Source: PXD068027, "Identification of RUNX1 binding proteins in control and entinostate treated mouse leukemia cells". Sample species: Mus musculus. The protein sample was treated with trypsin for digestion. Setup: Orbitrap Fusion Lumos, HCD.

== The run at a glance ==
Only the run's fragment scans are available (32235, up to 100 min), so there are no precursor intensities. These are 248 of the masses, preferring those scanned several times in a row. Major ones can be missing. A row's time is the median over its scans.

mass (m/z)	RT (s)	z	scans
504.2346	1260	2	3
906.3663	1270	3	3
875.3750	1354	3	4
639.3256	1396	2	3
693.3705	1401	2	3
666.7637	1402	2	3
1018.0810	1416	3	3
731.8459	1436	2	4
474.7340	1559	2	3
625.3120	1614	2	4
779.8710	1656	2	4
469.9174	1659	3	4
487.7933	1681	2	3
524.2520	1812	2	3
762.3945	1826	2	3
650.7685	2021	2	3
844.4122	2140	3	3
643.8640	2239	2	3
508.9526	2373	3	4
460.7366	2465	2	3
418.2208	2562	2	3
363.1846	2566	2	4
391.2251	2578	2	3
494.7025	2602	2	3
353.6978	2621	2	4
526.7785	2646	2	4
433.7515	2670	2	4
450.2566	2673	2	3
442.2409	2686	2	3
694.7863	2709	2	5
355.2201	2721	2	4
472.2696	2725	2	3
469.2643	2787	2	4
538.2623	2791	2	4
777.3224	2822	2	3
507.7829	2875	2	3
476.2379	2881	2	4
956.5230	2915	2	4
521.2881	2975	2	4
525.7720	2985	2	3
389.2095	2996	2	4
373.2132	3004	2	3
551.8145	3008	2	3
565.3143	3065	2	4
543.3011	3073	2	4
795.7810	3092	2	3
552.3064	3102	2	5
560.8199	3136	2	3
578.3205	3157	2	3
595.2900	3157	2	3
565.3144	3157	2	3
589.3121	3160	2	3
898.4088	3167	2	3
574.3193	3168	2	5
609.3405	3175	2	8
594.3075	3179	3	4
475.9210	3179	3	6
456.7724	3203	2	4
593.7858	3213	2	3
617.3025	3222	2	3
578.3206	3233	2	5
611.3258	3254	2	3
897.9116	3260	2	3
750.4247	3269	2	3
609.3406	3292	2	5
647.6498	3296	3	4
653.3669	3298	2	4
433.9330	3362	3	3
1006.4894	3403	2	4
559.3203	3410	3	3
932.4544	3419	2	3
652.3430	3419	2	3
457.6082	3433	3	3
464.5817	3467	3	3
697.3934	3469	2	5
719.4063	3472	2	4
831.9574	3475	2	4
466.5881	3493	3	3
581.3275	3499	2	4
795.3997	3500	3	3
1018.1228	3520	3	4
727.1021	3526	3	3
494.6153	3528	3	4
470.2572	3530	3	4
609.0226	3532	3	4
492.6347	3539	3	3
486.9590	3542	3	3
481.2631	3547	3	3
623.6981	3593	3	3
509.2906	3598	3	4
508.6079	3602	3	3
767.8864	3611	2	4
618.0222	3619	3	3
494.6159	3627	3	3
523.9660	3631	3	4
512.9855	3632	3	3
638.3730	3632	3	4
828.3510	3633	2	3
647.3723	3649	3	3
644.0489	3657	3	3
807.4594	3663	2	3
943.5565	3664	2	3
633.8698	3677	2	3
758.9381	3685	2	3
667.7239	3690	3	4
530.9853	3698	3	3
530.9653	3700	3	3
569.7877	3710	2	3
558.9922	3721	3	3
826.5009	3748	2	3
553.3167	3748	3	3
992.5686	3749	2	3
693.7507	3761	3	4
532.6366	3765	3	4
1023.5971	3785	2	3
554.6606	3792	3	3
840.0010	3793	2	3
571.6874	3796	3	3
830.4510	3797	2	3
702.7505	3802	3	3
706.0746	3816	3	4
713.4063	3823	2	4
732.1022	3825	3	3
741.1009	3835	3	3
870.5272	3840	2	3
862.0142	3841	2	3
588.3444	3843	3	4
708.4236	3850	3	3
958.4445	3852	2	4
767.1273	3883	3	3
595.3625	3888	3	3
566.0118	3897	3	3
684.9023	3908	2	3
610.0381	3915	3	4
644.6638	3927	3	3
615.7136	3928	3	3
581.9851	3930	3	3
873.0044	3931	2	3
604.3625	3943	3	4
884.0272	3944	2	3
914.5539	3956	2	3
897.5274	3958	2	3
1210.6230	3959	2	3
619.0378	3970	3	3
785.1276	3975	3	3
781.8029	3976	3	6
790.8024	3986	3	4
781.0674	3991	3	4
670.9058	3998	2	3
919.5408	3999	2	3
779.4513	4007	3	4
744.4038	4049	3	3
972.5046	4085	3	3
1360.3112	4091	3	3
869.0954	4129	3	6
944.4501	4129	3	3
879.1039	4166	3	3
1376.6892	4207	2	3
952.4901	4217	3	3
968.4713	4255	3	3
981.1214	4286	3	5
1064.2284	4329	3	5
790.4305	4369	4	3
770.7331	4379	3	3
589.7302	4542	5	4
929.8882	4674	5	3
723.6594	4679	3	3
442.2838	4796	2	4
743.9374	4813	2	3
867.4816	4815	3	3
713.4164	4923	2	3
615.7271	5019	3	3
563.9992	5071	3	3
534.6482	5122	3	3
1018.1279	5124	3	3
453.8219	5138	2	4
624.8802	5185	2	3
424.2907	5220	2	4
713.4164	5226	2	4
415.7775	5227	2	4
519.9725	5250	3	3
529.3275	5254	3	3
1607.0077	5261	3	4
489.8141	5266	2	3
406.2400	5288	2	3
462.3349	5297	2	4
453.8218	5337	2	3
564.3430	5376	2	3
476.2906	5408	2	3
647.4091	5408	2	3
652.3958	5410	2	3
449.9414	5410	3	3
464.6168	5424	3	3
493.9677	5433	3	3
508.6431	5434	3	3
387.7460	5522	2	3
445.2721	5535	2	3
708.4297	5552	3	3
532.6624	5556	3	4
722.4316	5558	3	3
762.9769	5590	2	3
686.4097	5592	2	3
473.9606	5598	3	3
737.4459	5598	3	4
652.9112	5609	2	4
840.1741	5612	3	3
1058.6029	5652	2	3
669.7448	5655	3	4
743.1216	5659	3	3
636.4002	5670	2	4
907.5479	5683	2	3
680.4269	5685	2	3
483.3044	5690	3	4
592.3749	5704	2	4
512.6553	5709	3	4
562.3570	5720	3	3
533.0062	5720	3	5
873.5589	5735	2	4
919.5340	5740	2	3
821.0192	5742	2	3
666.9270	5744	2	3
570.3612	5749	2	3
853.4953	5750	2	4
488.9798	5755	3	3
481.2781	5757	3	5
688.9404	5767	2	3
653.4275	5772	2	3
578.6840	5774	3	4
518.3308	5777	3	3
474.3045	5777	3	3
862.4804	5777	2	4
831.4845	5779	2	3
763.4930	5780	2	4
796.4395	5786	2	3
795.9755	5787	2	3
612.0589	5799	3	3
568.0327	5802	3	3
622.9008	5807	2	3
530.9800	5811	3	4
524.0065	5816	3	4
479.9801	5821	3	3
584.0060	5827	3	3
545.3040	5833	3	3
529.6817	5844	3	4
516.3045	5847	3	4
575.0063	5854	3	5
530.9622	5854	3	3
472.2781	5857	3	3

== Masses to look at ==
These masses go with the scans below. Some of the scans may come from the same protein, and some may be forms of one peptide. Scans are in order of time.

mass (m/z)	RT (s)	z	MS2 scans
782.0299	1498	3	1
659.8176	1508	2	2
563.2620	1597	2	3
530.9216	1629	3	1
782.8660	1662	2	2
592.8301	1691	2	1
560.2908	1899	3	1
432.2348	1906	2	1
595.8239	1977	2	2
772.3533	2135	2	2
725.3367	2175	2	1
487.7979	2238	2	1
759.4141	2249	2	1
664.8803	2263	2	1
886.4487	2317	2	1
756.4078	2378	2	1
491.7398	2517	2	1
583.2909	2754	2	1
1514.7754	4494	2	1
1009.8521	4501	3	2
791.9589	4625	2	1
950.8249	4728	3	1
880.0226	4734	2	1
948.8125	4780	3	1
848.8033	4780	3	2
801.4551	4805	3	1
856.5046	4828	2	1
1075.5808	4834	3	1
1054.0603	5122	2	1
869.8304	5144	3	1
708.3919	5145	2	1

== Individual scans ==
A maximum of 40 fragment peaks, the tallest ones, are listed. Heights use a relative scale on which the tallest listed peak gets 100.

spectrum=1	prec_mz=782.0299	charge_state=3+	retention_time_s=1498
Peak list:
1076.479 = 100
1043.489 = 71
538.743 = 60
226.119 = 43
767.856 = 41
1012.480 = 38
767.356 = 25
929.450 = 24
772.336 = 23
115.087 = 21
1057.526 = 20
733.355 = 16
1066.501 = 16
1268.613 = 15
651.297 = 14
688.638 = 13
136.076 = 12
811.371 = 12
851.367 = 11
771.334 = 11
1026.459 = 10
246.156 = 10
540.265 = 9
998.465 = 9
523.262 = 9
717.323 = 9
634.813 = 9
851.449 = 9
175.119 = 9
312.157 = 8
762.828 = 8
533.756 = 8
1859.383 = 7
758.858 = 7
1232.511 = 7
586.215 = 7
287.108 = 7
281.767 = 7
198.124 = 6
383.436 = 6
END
Fragment assignments: 175.119 (y1), 246.156 (y2), 851.367 (y7), 1076.479 (y9), 538.743 (y9++), 651.297 (y11++), 523.262 (b5), 929.450 (b9), 1043.489 (b10), 1268.613 (b12), 1012.480 (y9-CH4SO), 1026.459 (b10-NH3), 198.124 (internal-PQ-CO), 226.119 (internal-PQ)
Best hit: ASLNHSTAFNPQPQSQM[Oxidation]QDAR
Confidence: highly likely, 90%
Protein: Runt-related transcription factor (Runx1, Q3UM65)

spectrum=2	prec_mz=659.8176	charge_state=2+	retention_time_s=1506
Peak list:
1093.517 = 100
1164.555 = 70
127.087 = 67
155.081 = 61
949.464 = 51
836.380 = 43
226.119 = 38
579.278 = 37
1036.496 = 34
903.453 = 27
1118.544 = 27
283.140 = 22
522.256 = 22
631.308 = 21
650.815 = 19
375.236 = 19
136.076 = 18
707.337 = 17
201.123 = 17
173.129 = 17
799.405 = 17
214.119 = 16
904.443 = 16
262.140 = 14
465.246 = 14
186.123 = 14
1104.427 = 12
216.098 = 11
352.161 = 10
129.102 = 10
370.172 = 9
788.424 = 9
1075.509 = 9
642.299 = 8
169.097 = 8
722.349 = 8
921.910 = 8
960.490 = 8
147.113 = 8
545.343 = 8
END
Fragment assignments: 147.113 (y1), 262.140 (y2), 522.256 (y4), 579.278 (y5), 707.337 (y6), 836.380 (y7), 949.464 (y8), 1036.496 (y9), 1093.517 (y10), 1164.555 (y11), 631.308 (y12++), 155.081 (b2), 226.119 (b3), 283.140 (b4), 370.172 (b5), 129.102 (y1-H2O), 1075.509 (y10-H2O), 352.161 (b5-H2O), 465.246 (b6-H2O), 722.349 (b8-H2O), 127.087 (a2), 650.815 (precursor-H2O++), 169.097 (internal-PA), 173.129 (internal-SI-CO), 201.123 (internal-SI), 216.098 (internal-AGS), 136.076 (immonium Y)
Best hit: GPAGSIEQGPYDK
Confidence: almost certain, 99%
Protein: Chloride channel CLIC-like protein 1 (Clcc1, Q99LI2)

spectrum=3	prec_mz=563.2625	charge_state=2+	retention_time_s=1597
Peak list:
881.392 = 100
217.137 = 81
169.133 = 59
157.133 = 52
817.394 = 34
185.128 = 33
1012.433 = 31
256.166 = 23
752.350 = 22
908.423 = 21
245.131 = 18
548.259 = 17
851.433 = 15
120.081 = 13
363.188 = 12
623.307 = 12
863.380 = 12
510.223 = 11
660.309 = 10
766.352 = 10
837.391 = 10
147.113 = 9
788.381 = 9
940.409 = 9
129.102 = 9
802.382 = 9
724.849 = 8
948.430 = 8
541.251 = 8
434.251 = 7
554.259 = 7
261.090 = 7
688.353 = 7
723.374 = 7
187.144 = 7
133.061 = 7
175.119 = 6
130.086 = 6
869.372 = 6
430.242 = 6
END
Fragment assignments: 147.113 (y1), 363.188 (y3), 510.223 (y4), 623.307 (y5), 752.350 (y6), 881.392 (y7), 1012.433 (y8), 245.131 (b2), 129.102 (y1-H2O), 130.086 (y1-NH3), 688.353 (y6-CH4SO), 817.394 (y7-CH4SO), 863.380 (y7-H2O), 948.430 (y8-CH4SO), 217.137 (a2), 554.259 (precursor-H2O++), 261.090 (internal-ME)
Best hit: LMEEIM[Oxidation]SEK
Confidence: almost certain, 99%
Protein: Probable ATP-dependent RNA helicase DDX5 (Ddx5, Q61656)

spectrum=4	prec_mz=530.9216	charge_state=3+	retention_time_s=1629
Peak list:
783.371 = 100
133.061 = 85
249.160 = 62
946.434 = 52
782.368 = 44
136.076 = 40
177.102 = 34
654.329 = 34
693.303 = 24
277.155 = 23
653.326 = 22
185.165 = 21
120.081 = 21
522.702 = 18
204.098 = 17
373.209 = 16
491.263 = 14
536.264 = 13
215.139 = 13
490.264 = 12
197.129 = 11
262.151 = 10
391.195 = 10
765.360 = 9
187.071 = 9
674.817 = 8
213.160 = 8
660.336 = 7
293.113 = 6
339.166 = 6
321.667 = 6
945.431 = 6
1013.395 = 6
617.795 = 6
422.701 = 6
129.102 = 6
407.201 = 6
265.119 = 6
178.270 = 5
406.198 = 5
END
Fragment assignments: 491.263 (y5), 422.701 (y8++), 536.264 (y10++), 617.795 (y11++), 674.817 (y12++), 339.166 (b3-H2O), 945.431 (b8-H2O), 215.139 (a2), 136.076 (immonium Y)
Best hit: ELNYNLDTHASTGR
Confidence: highly likely, 90%
Protein: Protein diaphanous homolog 3 (Diaph3, Q9Z207)

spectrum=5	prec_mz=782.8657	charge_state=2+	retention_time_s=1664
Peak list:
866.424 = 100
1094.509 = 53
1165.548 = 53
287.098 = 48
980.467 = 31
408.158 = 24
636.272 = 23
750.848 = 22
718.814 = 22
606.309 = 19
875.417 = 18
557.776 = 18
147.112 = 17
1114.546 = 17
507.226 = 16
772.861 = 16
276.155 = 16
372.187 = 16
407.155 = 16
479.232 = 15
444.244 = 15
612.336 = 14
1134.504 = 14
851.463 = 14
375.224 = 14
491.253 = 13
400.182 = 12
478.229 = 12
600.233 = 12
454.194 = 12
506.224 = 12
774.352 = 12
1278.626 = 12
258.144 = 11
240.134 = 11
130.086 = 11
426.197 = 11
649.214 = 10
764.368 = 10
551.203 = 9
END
Fragment assignments: 147.112 (y1), 606.309 (y6), 866.424 (y8), 980.467 (y9), 1094.509 (y10), 1165.548 (y11), 1278.626 (y12), 287.098 (b3), 400.182 (b4), 130.086 (y1-NH3), 444.244 (y4-H2O), 454.194 (b5-NH3), 372.187 (a4), 774.352 (precursor-NH3++)
Best hit: DGNLANNPYSGDVTK
Confidence: almost certain, 99%
Protein: Ubiquitin-associated protein 2 (Ubap2, Q91VX2)

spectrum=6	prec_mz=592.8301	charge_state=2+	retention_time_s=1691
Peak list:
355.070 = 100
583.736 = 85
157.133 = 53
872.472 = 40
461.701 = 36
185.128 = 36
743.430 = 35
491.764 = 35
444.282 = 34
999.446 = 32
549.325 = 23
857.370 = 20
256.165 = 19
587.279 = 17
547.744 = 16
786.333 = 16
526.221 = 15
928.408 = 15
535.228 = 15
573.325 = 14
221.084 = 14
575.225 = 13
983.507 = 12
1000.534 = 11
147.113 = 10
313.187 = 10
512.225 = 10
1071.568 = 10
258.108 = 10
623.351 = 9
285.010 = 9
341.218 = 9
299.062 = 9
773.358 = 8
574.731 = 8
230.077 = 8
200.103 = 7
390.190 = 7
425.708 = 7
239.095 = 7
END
Fragment assignments: 147.113 (y1), 444.282 (y4), 573.325 (y5), 743.430 (y7), 872.472 (y8), 1000.534 (y9), 1071.568 (y10), 185.128 (b2), 313.187 (b3), 983.507 (y9-NH3), 491.764 (y9-H2O++), 157.133 (a2)
Best hit: LAQEGLEPTVK
Confidence: almost certain, 99%
Protein: Nesprin-3 (Syne3, Q4FZC9)

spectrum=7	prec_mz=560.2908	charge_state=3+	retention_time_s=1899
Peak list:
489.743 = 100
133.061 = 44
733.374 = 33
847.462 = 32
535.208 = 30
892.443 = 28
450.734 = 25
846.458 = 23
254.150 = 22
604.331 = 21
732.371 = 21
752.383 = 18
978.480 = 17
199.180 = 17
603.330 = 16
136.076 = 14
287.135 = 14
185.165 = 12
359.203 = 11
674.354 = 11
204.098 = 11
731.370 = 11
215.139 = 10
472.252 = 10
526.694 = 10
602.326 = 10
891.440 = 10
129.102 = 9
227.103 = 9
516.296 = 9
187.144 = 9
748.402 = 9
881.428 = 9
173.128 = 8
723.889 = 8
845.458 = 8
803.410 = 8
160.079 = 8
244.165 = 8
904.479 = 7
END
Fragment assignments: 244.165 (y2), 674.354 (y12++), 723.889 (y13++), 129.102 (y1-H2O)
Best hit: MTVENIVSAHQPQPK
Confidence: about even, 60%
Protein: Ubiquitin-associated protein 2 (Ubap2, Q91VX2), if the peptide is right

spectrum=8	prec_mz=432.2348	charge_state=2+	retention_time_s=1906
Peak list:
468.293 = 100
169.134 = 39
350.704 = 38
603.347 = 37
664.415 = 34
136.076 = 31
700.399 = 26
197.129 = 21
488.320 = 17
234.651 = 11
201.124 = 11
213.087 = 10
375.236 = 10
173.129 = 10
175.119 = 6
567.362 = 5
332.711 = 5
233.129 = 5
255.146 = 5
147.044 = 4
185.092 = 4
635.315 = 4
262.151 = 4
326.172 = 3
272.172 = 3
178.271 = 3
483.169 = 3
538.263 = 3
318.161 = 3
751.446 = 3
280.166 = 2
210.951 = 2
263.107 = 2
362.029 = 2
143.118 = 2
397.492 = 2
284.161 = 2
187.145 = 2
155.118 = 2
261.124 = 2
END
Fragment assignments: 175.119 (y1), 262.151 (y2), 375.236 (y3), 488.320 (y4), 603.347 (y5), 700.399 (y6), 350.704 (y6++), 261.124 (b2), 233.129 (a2), 326.172 (internal-PDI), 136.076 (immonium Y)
Best hit: YPDIISR
Confidence: almost certain, 99%
Protein: DNA ligase 1 (Lig1, P37913)
Probable second peptide in the scan: LSPVPVPR (2+, m/z 432.77): 201.124 (b2), 272.172 (y2), 468.293 (y4), 567.362 (y5), 664.415 (y6), 751.446 (y7)

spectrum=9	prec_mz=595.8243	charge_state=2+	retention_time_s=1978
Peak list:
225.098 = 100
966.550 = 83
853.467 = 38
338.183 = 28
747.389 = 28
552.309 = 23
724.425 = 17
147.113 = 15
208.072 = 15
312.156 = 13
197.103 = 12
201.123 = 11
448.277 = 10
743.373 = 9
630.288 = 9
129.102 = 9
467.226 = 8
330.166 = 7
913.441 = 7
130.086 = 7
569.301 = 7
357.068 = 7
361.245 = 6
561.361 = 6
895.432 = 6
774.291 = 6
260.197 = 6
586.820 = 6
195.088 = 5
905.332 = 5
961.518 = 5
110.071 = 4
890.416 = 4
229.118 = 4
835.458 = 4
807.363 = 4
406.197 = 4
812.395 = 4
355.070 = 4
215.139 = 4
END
Fragment assignments: 147.113 (y1), 260.197 (y2), 361.245 (y3), 448.277 (y4), 561.361 (y5), 724.425 (y6), 853.467 (y7), 966.550 (y8), 552.309 (y9++), 225.098 (b2), 338.183 (b3), 467.226 (b4), 630.288 (b5), 743.373 (b6), 129.102 (y1-H2O), 130.086 (y1-NH3), 835.458 (y7-H2O), 812.395 (b7-H2O), 913.441 (b8-H2O), 197.103 (a2), 586.820 (precursor-H2O++), 201.123 (internal-LS), 215.139 (internal-TL), 406.197 (internal-LEY), 110.071 (immonium H)
Best hit: SHLEYLSTLK
Confidence: almost certain, 99%
Protein: Amino acid transporter heavy chain SLC3A2 (Slc3a2, P10852)

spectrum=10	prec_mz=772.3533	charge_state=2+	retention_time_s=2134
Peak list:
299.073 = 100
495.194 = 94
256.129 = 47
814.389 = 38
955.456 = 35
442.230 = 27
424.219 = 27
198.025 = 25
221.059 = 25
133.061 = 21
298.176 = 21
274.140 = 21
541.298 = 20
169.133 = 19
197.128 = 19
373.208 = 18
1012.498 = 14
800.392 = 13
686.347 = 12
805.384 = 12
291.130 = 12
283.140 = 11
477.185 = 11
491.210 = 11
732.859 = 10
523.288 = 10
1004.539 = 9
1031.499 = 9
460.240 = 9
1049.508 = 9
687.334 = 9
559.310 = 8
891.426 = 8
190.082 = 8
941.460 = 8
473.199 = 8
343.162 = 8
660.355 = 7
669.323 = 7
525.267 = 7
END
Fragment assignments: no ion series assigned
Best hit: unidentified

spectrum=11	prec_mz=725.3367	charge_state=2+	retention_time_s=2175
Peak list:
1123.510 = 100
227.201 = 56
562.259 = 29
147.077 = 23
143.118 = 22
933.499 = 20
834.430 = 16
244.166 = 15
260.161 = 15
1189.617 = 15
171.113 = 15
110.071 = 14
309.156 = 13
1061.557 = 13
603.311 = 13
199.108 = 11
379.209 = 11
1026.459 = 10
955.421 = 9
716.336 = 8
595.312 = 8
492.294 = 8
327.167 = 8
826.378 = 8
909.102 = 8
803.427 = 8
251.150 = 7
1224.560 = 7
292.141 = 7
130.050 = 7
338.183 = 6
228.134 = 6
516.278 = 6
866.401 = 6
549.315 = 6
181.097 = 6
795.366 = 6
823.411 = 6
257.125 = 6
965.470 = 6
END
Fragment assignments: 338.183 (y2), 826.378 (y6), 955.421 (y7), 1026.459 (y8), 1123.510 (y9), 562.259 (y9++), 1224.560 (y10), 327.167 (b4), 309.156 (b4-H2O), 716.336 (precursor-H2O++)
Best hit: AGPTPAEEVMEYR
Confidence: almost certain, 99%
Protein: Symplekin (Sympk, Q80X82)

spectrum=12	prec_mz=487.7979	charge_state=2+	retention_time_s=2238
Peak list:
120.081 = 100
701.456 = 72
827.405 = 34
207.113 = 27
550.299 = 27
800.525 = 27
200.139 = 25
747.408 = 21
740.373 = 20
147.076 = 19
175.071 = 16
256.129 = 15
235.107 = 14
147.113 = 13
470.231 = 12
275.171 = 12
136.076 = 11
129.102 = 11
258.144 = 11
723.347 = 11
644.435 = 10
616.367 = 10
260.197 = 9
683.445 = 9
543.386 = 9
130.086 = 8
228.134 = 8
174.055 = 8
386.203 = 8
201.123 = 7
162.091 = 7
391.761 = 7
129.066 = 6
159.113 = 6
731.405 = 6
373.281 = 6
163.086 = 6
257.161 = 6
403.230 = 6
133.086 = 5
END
Fragment assignments: 147.113 (y1), 260.197 (y2), 373.281 (y3), 543.386 (y5), 644.435 (y6), 701.456 (y7), 800.525 (y8), 175.071 (b2), 129.102 (y1-H2O), 130.086 (y1-NH3), 683.445 (y7-H2O), 391.761 (y8-H2O++), 256.129 (b3-H2O), 147.076 (a2), 258.144 (internal-VGT)
Best hit: SSVGTGLLLK
Confidence: almost certain, 99%
Protein: Transferrin receptor protein 1 (Tfrc, Q62351)

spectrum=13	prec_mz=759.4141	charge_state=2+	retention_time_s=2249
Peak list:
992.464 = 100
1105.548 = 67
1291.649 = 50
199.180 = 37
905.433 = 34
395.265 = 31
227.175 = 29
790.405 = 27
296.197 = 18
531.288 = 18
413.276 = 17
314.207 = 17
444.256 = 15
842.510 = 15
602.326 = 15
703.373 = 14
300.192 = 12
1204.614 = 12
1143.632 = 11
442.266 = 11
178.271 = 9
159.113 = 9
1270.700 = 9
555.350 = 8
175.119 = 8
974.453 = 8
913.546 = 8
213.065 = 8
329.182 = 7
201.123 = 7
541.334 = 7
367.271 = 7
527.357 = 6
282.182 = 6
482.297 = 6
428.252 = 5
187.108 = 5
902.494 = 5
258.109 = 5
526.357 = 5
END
Fragment assignments: 175.119 (y1), 444.256 (y4), 531.288 (y5), 602.326 (y6), 703.373 (y7), 790.405 (y8), 905.433 (y9), 992.464 (y10), 1105.548 (y11), 1204.614 (y12), 1291.649 (y13), 227.175 (b2), 314.207 (b3), 413.276 (b4), 526.357 (b5), 974.453 (y10-H2O), 296.197 (b3-H2O), 395.265 (b4-H2O), 199.180 (a2), 159.113 (internal-SV-CO), 187.108 (internal-SV), 201.123 (internal-IS), 282.182 (internal-ISV-H2O), 300.192 (internal-ISV)
Best hit: LISVLSDSTASPTAR
Confidence: almost certain, 99%
Protein: Interferon-related developmental regulator 2 (Ifrd2, Q9D8U0)

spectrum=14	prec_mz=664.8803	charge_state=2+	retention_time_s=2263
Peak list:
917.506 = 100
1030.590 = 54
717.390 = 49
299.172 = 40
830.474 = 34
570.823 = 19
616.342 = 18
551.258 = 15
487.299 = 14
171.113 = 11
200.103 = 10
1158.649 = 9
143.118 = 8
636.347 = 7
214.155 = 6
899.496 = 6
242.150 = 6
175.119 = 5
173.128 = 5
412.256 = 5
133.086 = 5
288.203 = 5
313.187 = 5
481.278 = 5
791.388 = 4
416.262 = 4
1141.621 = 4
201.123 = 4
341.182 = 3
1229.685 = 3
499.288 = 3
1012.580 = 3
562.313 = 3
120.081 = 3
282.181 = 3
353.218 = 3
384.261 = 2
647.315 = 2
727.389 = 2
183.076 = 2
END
Fragment assignments: 175.119 (y1), 288.203 (y2), 416.262 (y3), 487.299 (y4), 616.342 (y5), 717.390 (y6), 830.474 (y7), 917.506 (y8), 1030.590 (y9), 1158.649 (y10), 1229.685 (y11), 171.113 (b2), 299.172 (b3), 412.256 (b4), 499.288 (b5), 899.496 (y8-H2O), 1012.580 (y9-H2O), 1141.621 (y10-NH3), 570.823 (y10-H2O++), 481.278 (b5-H2O), 143.118 (a2), 384.261 (a4), 173.128 (internal-LS-CO), 200.103 (internal-AQ), 201.123 (internal-LS), 214.155 (internal-QL-CO), 242.150 (internal-QL), 313.187 (internal-AQL)
Best hit: VAQLSLTEAQLR
Confidence: almost certain, 99%
Protein: Fermitin family homolog 3 (Fermt3, Q8K1B8)

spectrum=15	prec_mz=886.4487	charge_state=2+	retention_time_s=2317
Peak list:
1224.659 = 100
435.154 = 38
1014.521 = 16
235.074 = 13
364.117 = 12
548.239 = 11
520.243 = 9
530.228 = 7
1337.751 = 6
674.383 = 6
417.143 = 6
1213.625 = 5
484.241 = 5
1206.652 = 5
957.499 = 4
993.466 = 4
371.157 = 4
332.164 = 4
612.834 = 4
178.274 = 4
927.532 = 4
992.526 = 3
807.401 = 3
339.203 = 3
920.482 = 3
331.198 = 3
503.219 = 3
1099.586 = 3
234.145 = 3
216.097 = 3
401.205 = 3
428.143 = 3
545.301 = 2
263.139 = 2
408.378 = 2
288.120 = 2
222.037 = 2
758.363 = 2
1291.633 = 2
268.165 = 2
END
Fragment assignments: 234.145 (y2), 674.383 (y8), 957.499 (y11), 1014.521 (y12), 1224.659 (y14), 612.834 (y14++), 1337.751 (y15), 235.074 (b2), 364.117 (b3), 435.154 (b4), 548.239 (b5), 1206.652 (y14-H2O), 371.157 (b4-CH4SO), 417.143 (b4-H2O), 484.241 (b5-CH4SO), 530.228 (b5-H2O), 520.243 (a5), 268.165 (internal-PLG), 288.120 (internal-SEA), 339.203 (internal-PLGA), 401.205 (internal-SEAL)
Best hit: M[Oxidation]SEALPLGAPDGGAALASK
Confidence: highly likely, 90%
Protein: Runt-related transcription factor (Runx1, Q3UM65)

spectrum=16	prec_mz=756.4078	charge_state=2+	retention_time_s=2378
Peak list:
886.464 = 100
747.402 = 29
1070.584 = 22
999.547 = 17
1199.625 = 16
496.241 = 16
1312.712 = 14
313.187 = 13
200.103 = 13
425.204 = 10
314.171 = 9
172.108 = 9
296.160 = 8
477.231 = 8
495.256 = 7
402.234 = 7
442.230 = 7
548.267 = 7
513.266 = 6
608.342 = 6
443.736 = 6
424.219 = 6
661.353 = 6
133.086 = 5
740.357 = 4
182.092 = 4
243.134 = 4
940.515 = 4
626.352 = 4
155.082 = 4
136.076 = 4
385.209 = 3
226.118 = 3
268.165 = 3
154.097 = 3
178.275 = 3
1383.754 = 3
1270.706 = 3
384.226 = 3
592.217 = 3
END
Fragment assignments: 477.231 (y5), 548.267 (y6), 661.353 (y7), 886.464 (y9), 443.736 (y9++), 999.547 (y10), 1070.584 (y11), 1199.625 (y12), 1312.712 (y13), 1383.754 (y14), 200.103 (b2), 313.187 (b3), 442.230 (b4), 513.266 (b5), 626.352 (b6), 182.092 (b2-H2O), 296.160 (b3-NH3), 424.219 (b4-H2O), 425.204 (b4-NH3), 495.256 (b5-H2O), 496.241 (b5-NH3), 608.342 (b6-H2O), 172.108 (a2), 747.402 (precursor-H2O++), 226.118 (internal-PQ), 243.134 (internal-LE), 314.171 (internal-ALE), 385.209 (internal-ALEA)
Best hit: QALEALPQLASGADK
Confidence: almost certain, 99%
Protein: Exocyst complex component 2 (Exoc2, Q9D4H1)

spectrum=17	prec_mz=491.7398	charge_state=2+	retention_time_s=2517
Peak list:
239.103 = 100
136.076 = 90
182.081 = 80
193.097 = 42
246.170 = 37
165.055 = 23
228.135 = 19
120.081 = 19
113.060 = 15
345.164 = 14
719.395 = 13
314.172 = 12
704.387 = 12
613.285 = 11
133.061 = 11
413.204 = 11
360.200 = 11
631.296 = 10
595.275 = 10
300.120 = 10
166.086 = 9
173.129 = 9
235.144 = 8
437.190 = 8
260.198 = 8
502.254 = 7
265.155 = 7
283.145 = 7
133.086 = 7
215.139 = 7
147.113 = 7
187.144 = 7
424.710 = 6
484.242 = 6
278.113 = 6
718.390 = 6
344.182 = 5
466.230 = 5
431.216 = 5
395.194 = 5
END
Fragment assignments: 182.081 (y1), 239.103 (y2), 431.216 (b4), 631.296 (b6), 300.120 (b3-H2O), 413.204 (b4-H2O), 613.285 (b6-H2O), 187.144 (internal-TL-CO), 215.139 (internal-TL), 314.172 (internal-LEA), 344.182 (internal-TLE), 136.076 (immonium Y)
Best hit: ESTLEAIGY
Confidence: almost certain, 98%
Protein: Importin subunit beta-1 (Kpnb1, P70168)

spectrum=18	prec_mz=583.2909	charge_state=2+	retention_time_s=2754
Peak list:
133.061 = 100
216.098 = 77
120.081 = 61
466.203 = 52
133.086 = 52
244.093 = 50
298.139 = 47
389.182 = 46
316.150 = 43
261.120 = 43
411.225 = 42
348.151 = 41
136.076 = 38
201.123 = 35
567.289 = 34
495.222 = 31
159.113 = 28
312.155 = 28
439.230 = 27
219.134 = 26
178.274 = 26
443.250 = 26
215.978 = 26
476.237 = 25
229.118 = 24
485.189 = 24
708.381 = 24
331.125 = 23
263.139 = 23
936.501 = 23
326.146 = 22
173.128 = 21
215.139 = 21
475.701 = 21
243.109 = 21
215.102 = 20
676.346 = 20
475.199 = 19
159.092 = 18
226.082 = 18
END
Fragment assignments: 133.061 (y1), 261.120 (y2), 348.151 (y3), 495.222 (y4), 215.102 (b2), 316.150 (b3), 243.109 (y2-H2O), 244.093 (y2-NH3), 331.125 (y3-NH3), 298.139 (b3-H2O), 411.225 (b4-H2O), 443.250 (internal-DTIL), 120.081 (immonium F)
Best hit: VDTILEFSQN
Confidence: almost certain, 99%
Protein: Exportin-1 (Xpo1, Q6P5F9)

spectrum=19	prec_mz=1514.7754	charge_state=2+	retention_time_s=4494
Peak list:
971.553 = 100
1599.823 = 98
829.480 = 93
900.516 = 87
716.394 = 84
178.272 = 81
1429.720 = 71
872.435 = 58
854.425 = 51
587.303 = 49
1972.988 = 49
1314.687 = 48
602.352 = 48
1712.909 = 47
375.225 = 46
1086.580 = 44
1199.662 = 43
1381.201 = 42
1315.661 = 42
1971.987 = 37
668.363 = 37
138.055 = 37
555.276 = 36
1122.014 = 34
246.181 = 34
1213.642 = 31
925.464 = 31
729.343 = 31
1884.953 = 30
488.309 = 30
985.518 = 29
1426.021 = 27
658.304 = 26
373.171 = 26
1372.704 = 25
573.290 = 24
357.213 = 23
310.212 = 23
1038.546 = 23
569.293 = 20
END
Fragment assignments: 246.181 (y2), 375.225 (y3), 488.309 (y4), 602.352 (y5), 716.394 (y6), 829.480 (y7), 900.516 (y8), 971.553 (y9), 1086.580 (y10), 1199.662 (y11), 1314.687 (y12), 1429.720 (y13), 1599.823 (y15), 1712.909 (y16), 1884.953 (y18), 1971.987 (y19), 587.303 (b6), 872.435 (b9), 985.518 (b10), 357.213 (y3-H2O), 310.212 (b3-H2O), 569.293 (b6-H2O), 668.363 (b7-H2O), 854.425 (b9-H2O), 1038.546 (b11-H2O), 373.171 (internal-LSGD), 1972.988 (y19 M+1)
Best hit: LTLSGDVGELASGDLGLDDLDAALNNLEVK at M+1
Confidence: almost certain, 99%
Protein: Fermitin family homolog 3 (Fermt3, Q8K1B8)

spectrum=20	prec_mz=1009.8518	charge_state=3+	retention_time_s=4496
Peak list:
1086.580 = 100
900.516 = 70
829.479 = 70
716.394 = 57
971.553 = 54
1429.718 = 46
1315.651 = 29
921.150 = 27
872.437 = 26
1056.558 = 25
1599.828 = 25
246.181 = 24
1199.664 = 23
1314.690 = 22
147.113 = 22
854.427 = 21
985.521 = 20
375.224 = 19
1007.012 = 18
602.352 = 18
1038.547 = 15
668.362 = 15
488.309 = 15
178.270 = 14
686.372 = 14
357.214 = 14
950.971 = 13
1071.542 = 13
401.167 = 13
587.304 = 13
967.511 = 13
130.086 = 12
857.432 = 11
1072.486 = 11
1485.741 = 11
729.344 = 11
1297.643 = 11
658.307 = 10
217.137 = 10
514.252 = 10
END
Fragment assignments: 147.113 (y1), 246.181 (y2), 375.224 (y3), 488.309 (y4), 602.352 (y5), 716.394 (y6), 829.479 (y7), 900.516 (y8), 971.553 (y9), 1086.580 (y10), 1199.664 (y11), 1314.690 (y12), 1429.718 (y13), 1599.828 (y15), 587.304 (b6), 686.372 (b7), 872.437 (b9), 985.521 (b10), 1056.558 (b11), 1315.651 (b14), 1485.741 (b16), 130.086 (y1-NH3), 357.214 (y3-H2O), 668.362 (b7-H2O), 854.427 (b9-H2O), 967.511 (b10-H2O), 1038.547 (b11-H2O), 401.167 (internal-DVGE)
Best hit: LTLSGDVGELASGDLGLDDLDAALNNLEVK
Confidence: almost certain, 99%
Protein: Fermitin family homolog 3 (Fermt3, Q8K1B8)

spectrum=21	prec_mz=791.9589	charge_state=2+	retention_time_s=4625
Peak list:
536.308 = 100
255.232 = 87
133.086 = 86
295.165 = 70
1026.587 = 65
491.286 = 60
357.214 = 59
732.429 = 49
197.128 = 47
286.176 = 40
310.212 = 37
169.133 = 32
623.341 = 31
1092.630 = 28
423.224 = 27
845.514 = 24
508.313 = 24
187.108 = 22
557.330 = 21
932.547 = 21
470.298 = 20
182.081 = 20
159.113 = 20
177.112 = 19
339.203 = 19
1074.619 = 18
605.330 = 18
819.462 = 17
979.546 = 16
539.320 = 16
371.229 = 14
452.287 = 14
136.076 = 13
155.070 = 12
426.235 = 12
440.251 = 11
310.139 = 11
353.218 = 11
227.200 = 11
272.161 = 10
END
Fragment assignments: 182.081 (y1), 295.165 (y2), 491.286 (y4), 1026.587 (y9), 187.108 (b2), 286.176 (b3), 357.214 (b4), 470.298 (b5), 557.330 (b6), 979.546 (b10), 1092.630 (b11), 339.203 (b4-H2O), 452.287 (b5-H2O), 539.320 (b6-H2O), 1074.619 (b11-H2O), 159.113 (a2), 169.133 (internal-PV-CO), 197.128 (internal-PV), 272.161 (internal-ALS), 310.139 (internal-PPD), 310.212 (internal-LPV), 371.229 (internal-VALS), 423.224 (internal-PPDL), 536.308 (internal-PPDLL), 136.076 (immonium Y)
Best hit: SVVALSPPDLLPVLY
Confidence: almost certain, 99%
Protein: DNA ligase 1 (Lig1, P37913)

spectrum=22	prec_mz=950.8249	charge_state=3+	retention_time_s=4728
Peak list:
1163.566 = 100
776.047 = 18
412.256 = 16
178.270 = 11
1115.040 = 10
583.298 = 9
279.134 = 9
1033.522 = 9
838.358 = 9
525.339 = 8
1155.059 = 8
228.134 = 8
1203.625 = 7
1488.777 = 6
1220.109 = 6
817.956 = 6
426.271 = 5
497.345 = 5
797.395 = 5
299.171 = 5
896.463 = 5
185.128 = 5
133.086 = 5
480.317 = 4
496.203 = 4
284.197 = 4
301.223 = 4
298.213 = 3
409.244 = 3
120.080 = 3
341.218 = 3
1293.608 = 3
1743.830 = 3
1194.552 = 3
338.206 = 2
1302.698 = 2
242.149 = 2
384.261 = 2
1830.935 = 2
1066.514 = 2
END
Fragment assignments: 583.298 (y4), 797.395 (y6), 896.463 (y7), 1033.522 (y8), 1203.625 (y10), 1302.698 (y11), 1488.777 (y12), 1830.935 (y15), 1066.514 (y18++), 1115.040 (y19++), 1163.566 (y20++), 1220.109 (y21++), 185.128 (b2), 284.197 (b3), 412.256 (b4), 525.339 (b5), 1155.059 (y20-NH3++), 384.261 (a4), 497.345 (a5), 228.134 (internal-VQ), 242.149 (internal-QL), 299.171 (internal-AVQ), 341.218 (internal-VQL), 496.203 (internal-PPGED), 120.080 (immonium F)
Best hit: LAVQLPPGEDLNDWVAVHVVDFFNR
Confidence: almost certain, 99%
Protein: MOB kinase activator 3A (Mob3a, Q8BSU7)

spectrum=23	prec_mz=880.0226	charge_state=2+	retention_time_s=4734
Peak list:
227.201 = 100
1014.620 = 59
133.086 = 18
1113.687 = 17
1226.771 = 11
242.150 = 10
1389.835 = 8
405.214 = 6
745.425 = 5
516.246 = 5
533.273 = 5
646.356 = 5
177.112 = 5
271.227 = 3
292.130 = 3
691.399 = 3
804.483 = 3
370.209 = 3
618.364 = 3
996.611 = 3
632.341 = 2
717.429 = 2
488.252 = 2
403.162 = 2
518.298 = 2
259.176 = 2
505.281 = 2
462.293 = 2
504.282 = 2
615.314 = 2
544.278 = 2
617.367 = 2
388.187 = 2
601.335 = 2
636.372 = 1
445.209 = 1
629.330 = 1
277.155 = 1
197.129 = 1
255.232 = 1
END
Fragment assignments: 462.293 (y4), 691.399 (y6), 804.483 (y7), 1014.620 (y9), 1113.687 (y10), 1226.771 (y11), 1389.835 (y12), 242.150 (b3), 370.209 (b4), 533.273 (b5), 646.356 (b6), 745.425 (b7), 996.611 (y9-H2O), 516.246 (b5-NH3), 629.330 (b6-NH3), 505.281 (a5), 618.364 (a6), 717.429 (a7), 197.129 (internal-VP), 277.155 (internal-YL), 292.130 (internal-QY), 405.214 (internal-LQY), 504.282 (internal-QYLV), 518.298 (internal-LQYL)
Best hit: GALQYLVPILTQTLTK
Confidence: almost certain, 99%
Protein: Importin subunit beta-1 (Kpnb1, P70168)

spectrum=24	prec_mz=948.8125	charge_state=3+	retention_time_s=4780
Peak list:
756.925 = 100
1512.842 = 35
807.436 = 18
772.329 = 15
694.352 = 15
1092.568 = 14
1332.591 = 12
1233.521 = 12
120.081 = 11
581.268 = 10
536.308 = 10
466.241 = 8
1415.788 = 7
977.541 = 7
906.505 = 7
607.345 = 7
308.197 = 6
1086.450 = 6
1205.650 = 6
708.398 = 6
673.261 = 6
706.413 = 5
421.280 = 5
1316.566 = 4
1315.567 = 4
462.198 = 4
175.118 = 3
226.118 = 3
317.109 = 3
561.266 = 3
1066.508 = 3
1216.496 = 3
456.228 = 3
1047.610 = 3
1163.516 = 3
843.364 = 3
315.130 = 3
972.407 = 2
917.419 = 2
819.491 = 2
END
Fragment assignments: 175.118 (y1), 466.241 (y3), 581.268 (y4), 694.352 (y5), 807.436 (y6), 906.505 (y7), 977.541 (y8), 1092.568 (y9), 1205.650 (y10), 1415.788 (y12), 708.398 (y12++), 1512.842 (y13), 756.925 (y13++), 317.109 (b3), 673.261 (b6), 772.329 (b7), 843.364 (b8), 972.407 (b9), 1086.450 (b10), 1233.521 (b11), 1332.591 (b12), 1216.496 (b11-NH3), 1315.567 (b12-NH3), 226.118 (internal-PQ), 308.197 (internal-PPL), 315.130 (internal-AEN), 421.280 (internal-PPLL), 456.228 (internal-PQMV), 462.198 (internal-AENF), 536.308 (internal-PPLLD), 607.345 (internal-PPLLDA), 120.081 (immonium F), 1316.566 (b12-NH3 M+1)
Best hit: SNDPQMVAENFVPPLLDAVLIDYQR
Confidence: almost certain, 99%
Protein: Exportin-1 (Xpo1, Q6P5F9)

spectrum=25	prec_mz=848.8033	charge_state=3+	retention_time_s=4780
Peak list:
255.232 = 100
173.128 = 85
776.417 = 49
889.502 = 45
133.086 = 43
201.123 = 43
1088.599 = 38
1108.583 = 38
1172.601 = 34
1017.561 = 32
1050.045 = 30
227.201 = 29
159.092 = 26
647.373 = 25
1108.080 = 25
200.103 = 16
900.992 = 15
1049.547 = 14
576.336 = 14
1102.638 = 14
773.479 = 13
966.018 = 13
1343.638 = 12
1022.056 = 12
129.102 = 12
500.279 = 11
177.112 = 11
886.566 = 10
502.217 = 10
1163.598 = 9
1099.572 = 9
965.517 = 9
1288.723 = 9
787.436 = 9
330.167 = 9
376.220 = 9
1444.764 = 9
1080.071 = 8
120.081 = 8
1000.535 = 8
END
Fragment assignments: 773.479 (y7), 886.566 (y8), 1102.638 (y10), 1288.723 (y11), 129.102 (y1-H2O), 120.081 (immonium F), 159.092 (immonium W)
Best hit: LFTPVSSVPNITWSELSALELLK
Confidence: about even, 60%
Protein: Urea transporter 1 (Slc14a1, Q8VHL0), if the peptide is right
Probable second peptide in the scan: SLEGDLEDLKDQIAQLEASLSAAK (3+, m/z 848.77): 201.123 (b2), 330.167 (b3), 376.220 (y4), 502.217 (b5), 576.336 (y6), 647.373 (y7), 776.417 (y8), 889.502 (y9), 1017.561 (y10), 1088.599 (y11), 1343.638 (b12), 1444.764 (y14)

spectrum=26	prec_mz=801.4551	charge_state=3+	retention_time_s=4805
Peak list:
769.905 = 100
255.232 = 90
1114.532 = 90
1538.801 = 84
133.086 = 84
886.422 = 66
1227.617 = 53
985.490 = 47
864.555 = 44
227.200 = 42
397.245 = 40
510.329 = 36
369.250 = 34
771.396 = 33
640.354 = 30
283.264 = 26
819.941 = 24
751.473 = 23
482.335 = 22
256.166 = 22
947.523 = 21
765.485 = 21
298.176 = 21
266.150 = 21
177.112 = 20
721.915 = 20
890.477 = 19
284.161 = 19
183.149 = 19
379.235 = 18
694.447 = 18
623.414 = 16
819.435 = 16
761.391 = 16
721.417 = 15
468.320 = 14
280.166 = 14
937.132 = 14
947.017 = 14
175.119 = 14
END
Fragment assignments: 175.119 (y1), 640.354 (y5), 771.396 (y6), 886.422 (y7), 985.490 (y8), 1114.532 (y9), 1227.617 (y10), 1538.801 (y13), 769.905 (y13++), 819.435 (y14++), 890.477 (y16++), 947.017 (y17++), 298.176 (b3), 397.245 (b4), 510.329 (b5), 623.414 (b6), 694.447 (b7), 765.485 (b8), 864.555 (b9), 761.391 (y13-NH3++), 280.166 (b3-H2O), 379.235 (b4-H2O), 183.149 (a2), 369.250 (a4), 482.335 (a5), 256.166 (internal-LAA), 266.150 (internal-PSV-H2O), 284.161 (internal-PSV), 819.941 (y14++ M+1), 947.523 (y17++ M+1)
Best hit: LPSVLLAAVPTLLEVDMSQHLR
Confidence: almost certain, 99%
Protein: URB2 ribosome biogenesis 2 homolog (S. cerevisiae) (Urb2, E9Q7L1)

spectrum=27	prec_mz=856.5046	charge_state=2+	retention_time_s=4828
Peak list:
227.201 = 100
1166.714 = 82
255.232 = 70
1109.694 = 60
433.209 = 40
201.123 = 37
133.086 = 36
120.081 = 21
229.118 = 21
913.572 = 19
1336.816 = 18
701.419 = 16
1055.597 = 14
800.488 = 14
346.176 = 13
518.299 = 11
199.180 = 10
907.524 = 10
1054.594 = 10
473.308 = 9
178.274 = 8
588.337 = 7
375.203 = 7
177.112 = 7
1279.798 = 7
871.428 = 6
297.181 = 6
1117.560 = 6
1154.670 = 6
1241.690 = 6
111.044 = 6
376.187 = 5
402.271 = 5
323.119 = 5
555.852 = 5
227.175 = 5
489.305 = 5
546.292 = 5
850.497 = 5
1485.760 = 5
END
Fragment assignments: 402.271 (y4), 473.308 (y5), 588.337 (y6), 701.419 (y7), 800.488 (y8), 913.572 (y9), 1109.694 (y11), 1166.714 (y12), 1279.798 (y13), 1336.816 (y14), 229.118 (b2), 376.187 (b3), 433.209 (b4), 546.292 (b5), 201.123 (a2), 518.299 (a5), 375.203 (internal-FGLG), 120.081 (immonium F)
Best hit: DIFGLGPVLVLDAAALK
Confidence: almost certain, 99%
Protein: Interferon-related developmental regulator 2 (Ifrd2, Q9D8U0)

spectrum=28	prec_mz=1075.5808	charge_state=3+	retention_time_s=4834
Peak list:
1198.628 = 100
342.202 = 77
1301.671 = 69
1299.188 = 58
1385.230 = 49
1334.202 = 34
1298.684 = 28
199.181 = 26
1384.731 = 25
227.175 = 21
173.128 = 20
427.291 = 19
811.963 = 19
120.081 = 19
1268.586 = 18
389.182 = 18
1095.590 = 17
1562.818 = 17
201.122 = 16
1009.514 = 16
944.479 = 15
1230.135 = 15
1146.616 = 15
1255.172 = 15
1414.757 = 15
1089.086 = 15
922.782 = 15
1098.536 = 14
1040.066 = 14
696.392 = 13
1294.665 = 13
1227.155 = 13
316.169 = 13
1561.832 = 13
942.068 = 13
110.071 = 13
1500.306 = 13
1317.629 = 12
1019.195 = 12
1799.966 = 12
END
Fragment assignments: 1301.671 (y12), 1414.757 (y13), 1561.832 (y14), 1198.628 (y22++), 1255.172 (y23++), 1298.684 (y24++), 1334.202 (y25++), 1384.731 (y26++), 227.175 (b2), 342.202 (b3), 696.392 (b7-H2O), 199.181 (a2), 173.128 (internal-SL-CO), 201.122 (internal-SL), 110.071 (immonium H), 120.081 (immonium F), 1299.188 (y24++ M+1), 1385.230 (y26++ M+1)
Best hit: LLDITASLPDLASIHTFLPQIEAALTESSR at M+2
Confidence: highly likely, 90%
Protein: Nesprin-3 (Syne3, Q4FZC9)

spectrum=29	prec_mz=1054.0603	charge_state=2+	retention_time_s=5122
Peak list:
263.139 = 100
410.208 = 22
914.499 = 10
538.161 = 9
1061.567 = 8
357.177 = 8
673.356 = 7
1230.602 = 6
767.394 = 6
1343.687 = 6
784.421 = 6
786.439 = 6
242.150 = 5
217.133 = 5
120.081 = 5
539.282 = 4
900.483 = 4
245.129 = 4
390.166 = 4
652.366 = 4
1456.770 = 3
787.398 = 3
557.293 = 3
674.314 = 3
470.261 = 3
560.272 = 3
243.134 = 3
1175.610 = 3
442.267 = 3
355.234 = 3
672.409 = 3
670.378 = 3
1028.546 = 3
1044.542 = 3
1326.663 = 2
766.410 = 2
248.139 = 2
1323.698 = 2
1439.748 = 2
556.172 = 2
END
Fragment assignments: 263.139 (y2), 410.208 (y3), 1323.698 (y11), 243.134 (b2), 357.177 (b3), 470.261 (b4), 557.293 (b5), 670.378 (b6), 784.421 (b7), 1044.542 (b9), 1230.602 (b11), 1343.687 (b12), 1456.770 (b13), 245.129 (y2-H2O), 539.282 (b5-H2O), 652.366 (b6-H2O), 766.410 (b7-H2O), 767.394 (b7-NH3), 1326.663 (b12-NH3), 1439.748 (b13-NH3), 442.267 (a4), 242.150 (internal-LQ), 355.234 (internal-LLQ), 390.166 (internal-PYE), 560.272 (internal-PYEGL), 673.356 (internal-PYEGLL), 120.081 (immonium F)
Best hit: LENLSLNPYEGLLLQFPF
Confidence: almost certain, 99%
Protein: Amino acid transporter heavy chain SLC3A2 (Slc3a2, P10852)

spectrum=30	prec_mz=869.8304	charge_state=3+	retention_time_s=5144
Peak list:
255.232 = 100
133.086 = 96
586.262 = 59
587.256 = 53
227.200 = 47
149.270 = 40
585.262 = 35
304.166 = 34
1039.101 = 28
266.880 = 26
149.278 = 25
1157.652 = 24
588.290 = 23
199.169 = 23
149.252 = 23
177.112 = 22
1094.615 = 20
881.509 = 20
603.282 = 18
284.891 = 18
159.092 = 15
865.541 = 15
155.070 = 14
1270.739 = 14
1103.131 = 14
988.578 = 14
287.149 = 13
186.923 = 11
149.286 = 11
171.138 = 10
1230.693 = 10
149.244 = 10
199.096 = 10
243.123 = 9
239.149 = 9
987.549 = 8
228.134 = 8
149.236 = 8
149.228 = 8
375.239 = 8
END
Fragment assignments: 1230.693 (y11), 881.509 (y16++), 988.578 (y18++), 1039.101 (y19++), 1103.131 (y20++), 304.166 (b3), 1094.615 (y20-NH3++)
Best hit: FGVVQTTLPAILHTLLTLQEAVDK
Confidence: highly likely, 90%
Protein: Nucleoporin NDC1 (Ndc1, Q8VCB1)

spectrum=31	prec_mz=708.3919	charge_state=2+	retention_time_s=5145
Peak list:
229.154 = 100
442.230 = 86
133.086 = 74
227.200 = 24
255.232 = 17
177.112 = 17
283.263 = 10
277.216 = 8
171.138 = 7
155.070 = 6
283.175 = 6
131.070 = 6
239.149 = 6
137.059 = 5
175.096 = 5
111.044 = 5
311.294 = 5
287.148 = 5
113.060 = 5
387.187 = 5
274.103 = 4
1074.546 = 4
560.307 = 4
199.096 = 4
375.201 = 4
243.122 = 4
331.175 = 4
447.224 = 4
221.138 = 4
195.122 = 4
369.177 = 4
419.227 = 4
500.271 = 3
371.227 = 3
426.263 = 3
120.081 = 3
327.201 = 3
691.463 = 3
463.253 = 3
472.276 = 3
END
Fragment assignments: 229.154 (y2), 274.103 (b3), 387.187 (b4), 500.271 (b5), 1074.546 (b10), 369.177 (b4-H2O), 472.276 (a5), 447.224 (internal-ALDF), 120.081 (immonium F)
Best hit: GDTLLQALDFLPL
Confidence: more likely than not, 80%
Protein: Stalled ribosome sensor GCN1 (Gcn1, E9PVA8), if the peptide is right

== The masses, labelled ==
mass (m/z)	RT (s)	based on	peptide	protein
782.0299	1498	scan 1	ASLNHSTAFNPQPQSQM[Oxidation]QDAR	Runx1
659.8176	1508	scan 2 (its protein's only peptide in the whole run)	GPAGSIEQGPYDK	Clcc1 (rests on one peptide)
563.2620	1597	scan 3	LMEEIM[Oxidation]SEK	Ddx5
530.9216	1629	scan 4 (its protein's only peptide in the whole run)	ELNYNLDTHASTGR	Diaph3 (rests on one peptide)
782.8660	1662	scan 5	DGNLANNPYSGDVTK	Ubap2
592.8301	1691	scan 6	LAQEGLEPTVK	Syne3
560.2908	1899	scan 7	MTVENIVSAHQPQPK (uncertain)	Ubap2, if the peptide is right
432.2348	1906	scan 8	YPDIISR	Lig1
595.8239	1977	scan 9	SHLEYLSTLK	Slc3a2
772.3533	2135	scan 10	unlabelled	-
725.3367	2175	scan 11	AGPTPAEEVMEYR	Sympk
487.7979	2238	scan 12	SSVGTGLLLK	Tfrc
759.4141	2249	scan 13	LISVLSDSTASPTAR	Ifrd2
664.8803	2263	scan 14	VAQLSLTEAQLR	Fermt3
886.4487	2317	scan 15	M[Oxidation]SEALPLGAPDGGAALASK	Runx1
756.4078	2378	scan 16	QALEALPQLASGADK	Exoc2
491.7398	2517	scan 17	ESTLEAIGY	Kpnb1
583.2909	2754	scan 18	VDTILEFSQN	Xpo1
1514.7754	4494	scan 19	LTLSGDVGELASGDLGLDDLDAALNNLEVK at M+1	Fermt3
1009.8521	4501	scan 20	LTLSGDVGELASGDLGLDDLDAALNNLEVK	Fermt3
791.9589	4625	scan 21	SVVALSPPDLLPVLY	Lig1
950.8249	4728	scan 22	LAVQLPPGEDLNDWVAVHVVDFFNR	Mob3a
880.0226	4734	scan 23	GALQYLVPILTQTLTK	Kpnb1
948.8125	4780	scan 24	SNDPQMVAENFVPPLLDAVLIDYQR	Xpo1
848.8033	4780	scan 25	LFTPVSSVPNITWSELSALELLK (uncertain)	Slc14a1, if the peptide is right
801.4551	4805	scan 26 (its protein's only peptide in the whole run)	LPSVLLAAVPTLLEVDMSQHLR	Urb2 (rests on one peptide)
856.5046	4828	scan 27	DIFGLGPVLVLDAAALK	Ifrd2
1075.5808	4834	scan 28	LLDITASLPDLASIHTFLPQIEAALTESSR at M+2	Syne3
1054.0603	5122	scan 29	LENLSLNPYEGLLLQFPF	Slc3a2
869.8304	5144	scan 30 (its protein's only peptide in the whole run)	FGVVQTTLPAILHTLLTLQEAVDK	Ndc1 (rests on one peptide)
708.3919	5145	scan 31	GDTLLQALDFLPL (uncertain)	Gcn1, if the peptide is right

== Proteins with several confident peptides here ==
- Scans 1 and 15: 2 peptides of Runt-related transcription factor (Runx1, Q3UM65). These scans cover residues 39-57 and 238-258 of its 465 residues.
- Scans 6 and 28: 2 peptides of Nesprin-3 (Syne3, Q4FZC9). These scans cover residues 354-364 and 461-490 of its 975 residues.
- Scans 8 and 21: 2 peptides of DNA ligase 1 (Lig1, P37913). These scans cover residues 316-330 and 596-602 of its 916 residues.
- Scans 9 and 29: 2 peptides of Amino acid transporter heavy chain SLC3A2 (Slc3a2, P10852). These scans cover residues 139-148 and 507-524 of its 526 residues.
- Scans 13 and 27: 2 peptides of Interferon-related developmental regulator 2 (Ifrd2, Q9D8U0). These scans cover residues 166-180 and 390-406 of its 441 residues.
- Scans 14, 19 and 20: 2 peptides of Fermitin family homolog 3 (Fermt3, Q8K1B8). These scans cover residues 304-333 and 529-540 of its 665 residues.
- Scans 17 and 23: 2 peptides of Importin subunit beta-1 (Kpnb1, P70168). These scans cover residues 148-156 and 317-332 of its 876 residues.
- Scans 18 and 24: 2 peptides of Exportin-1 (Xpo1, Q6P5F9). These scans cover residues 63-72 and 766-790 of its 1071 residues.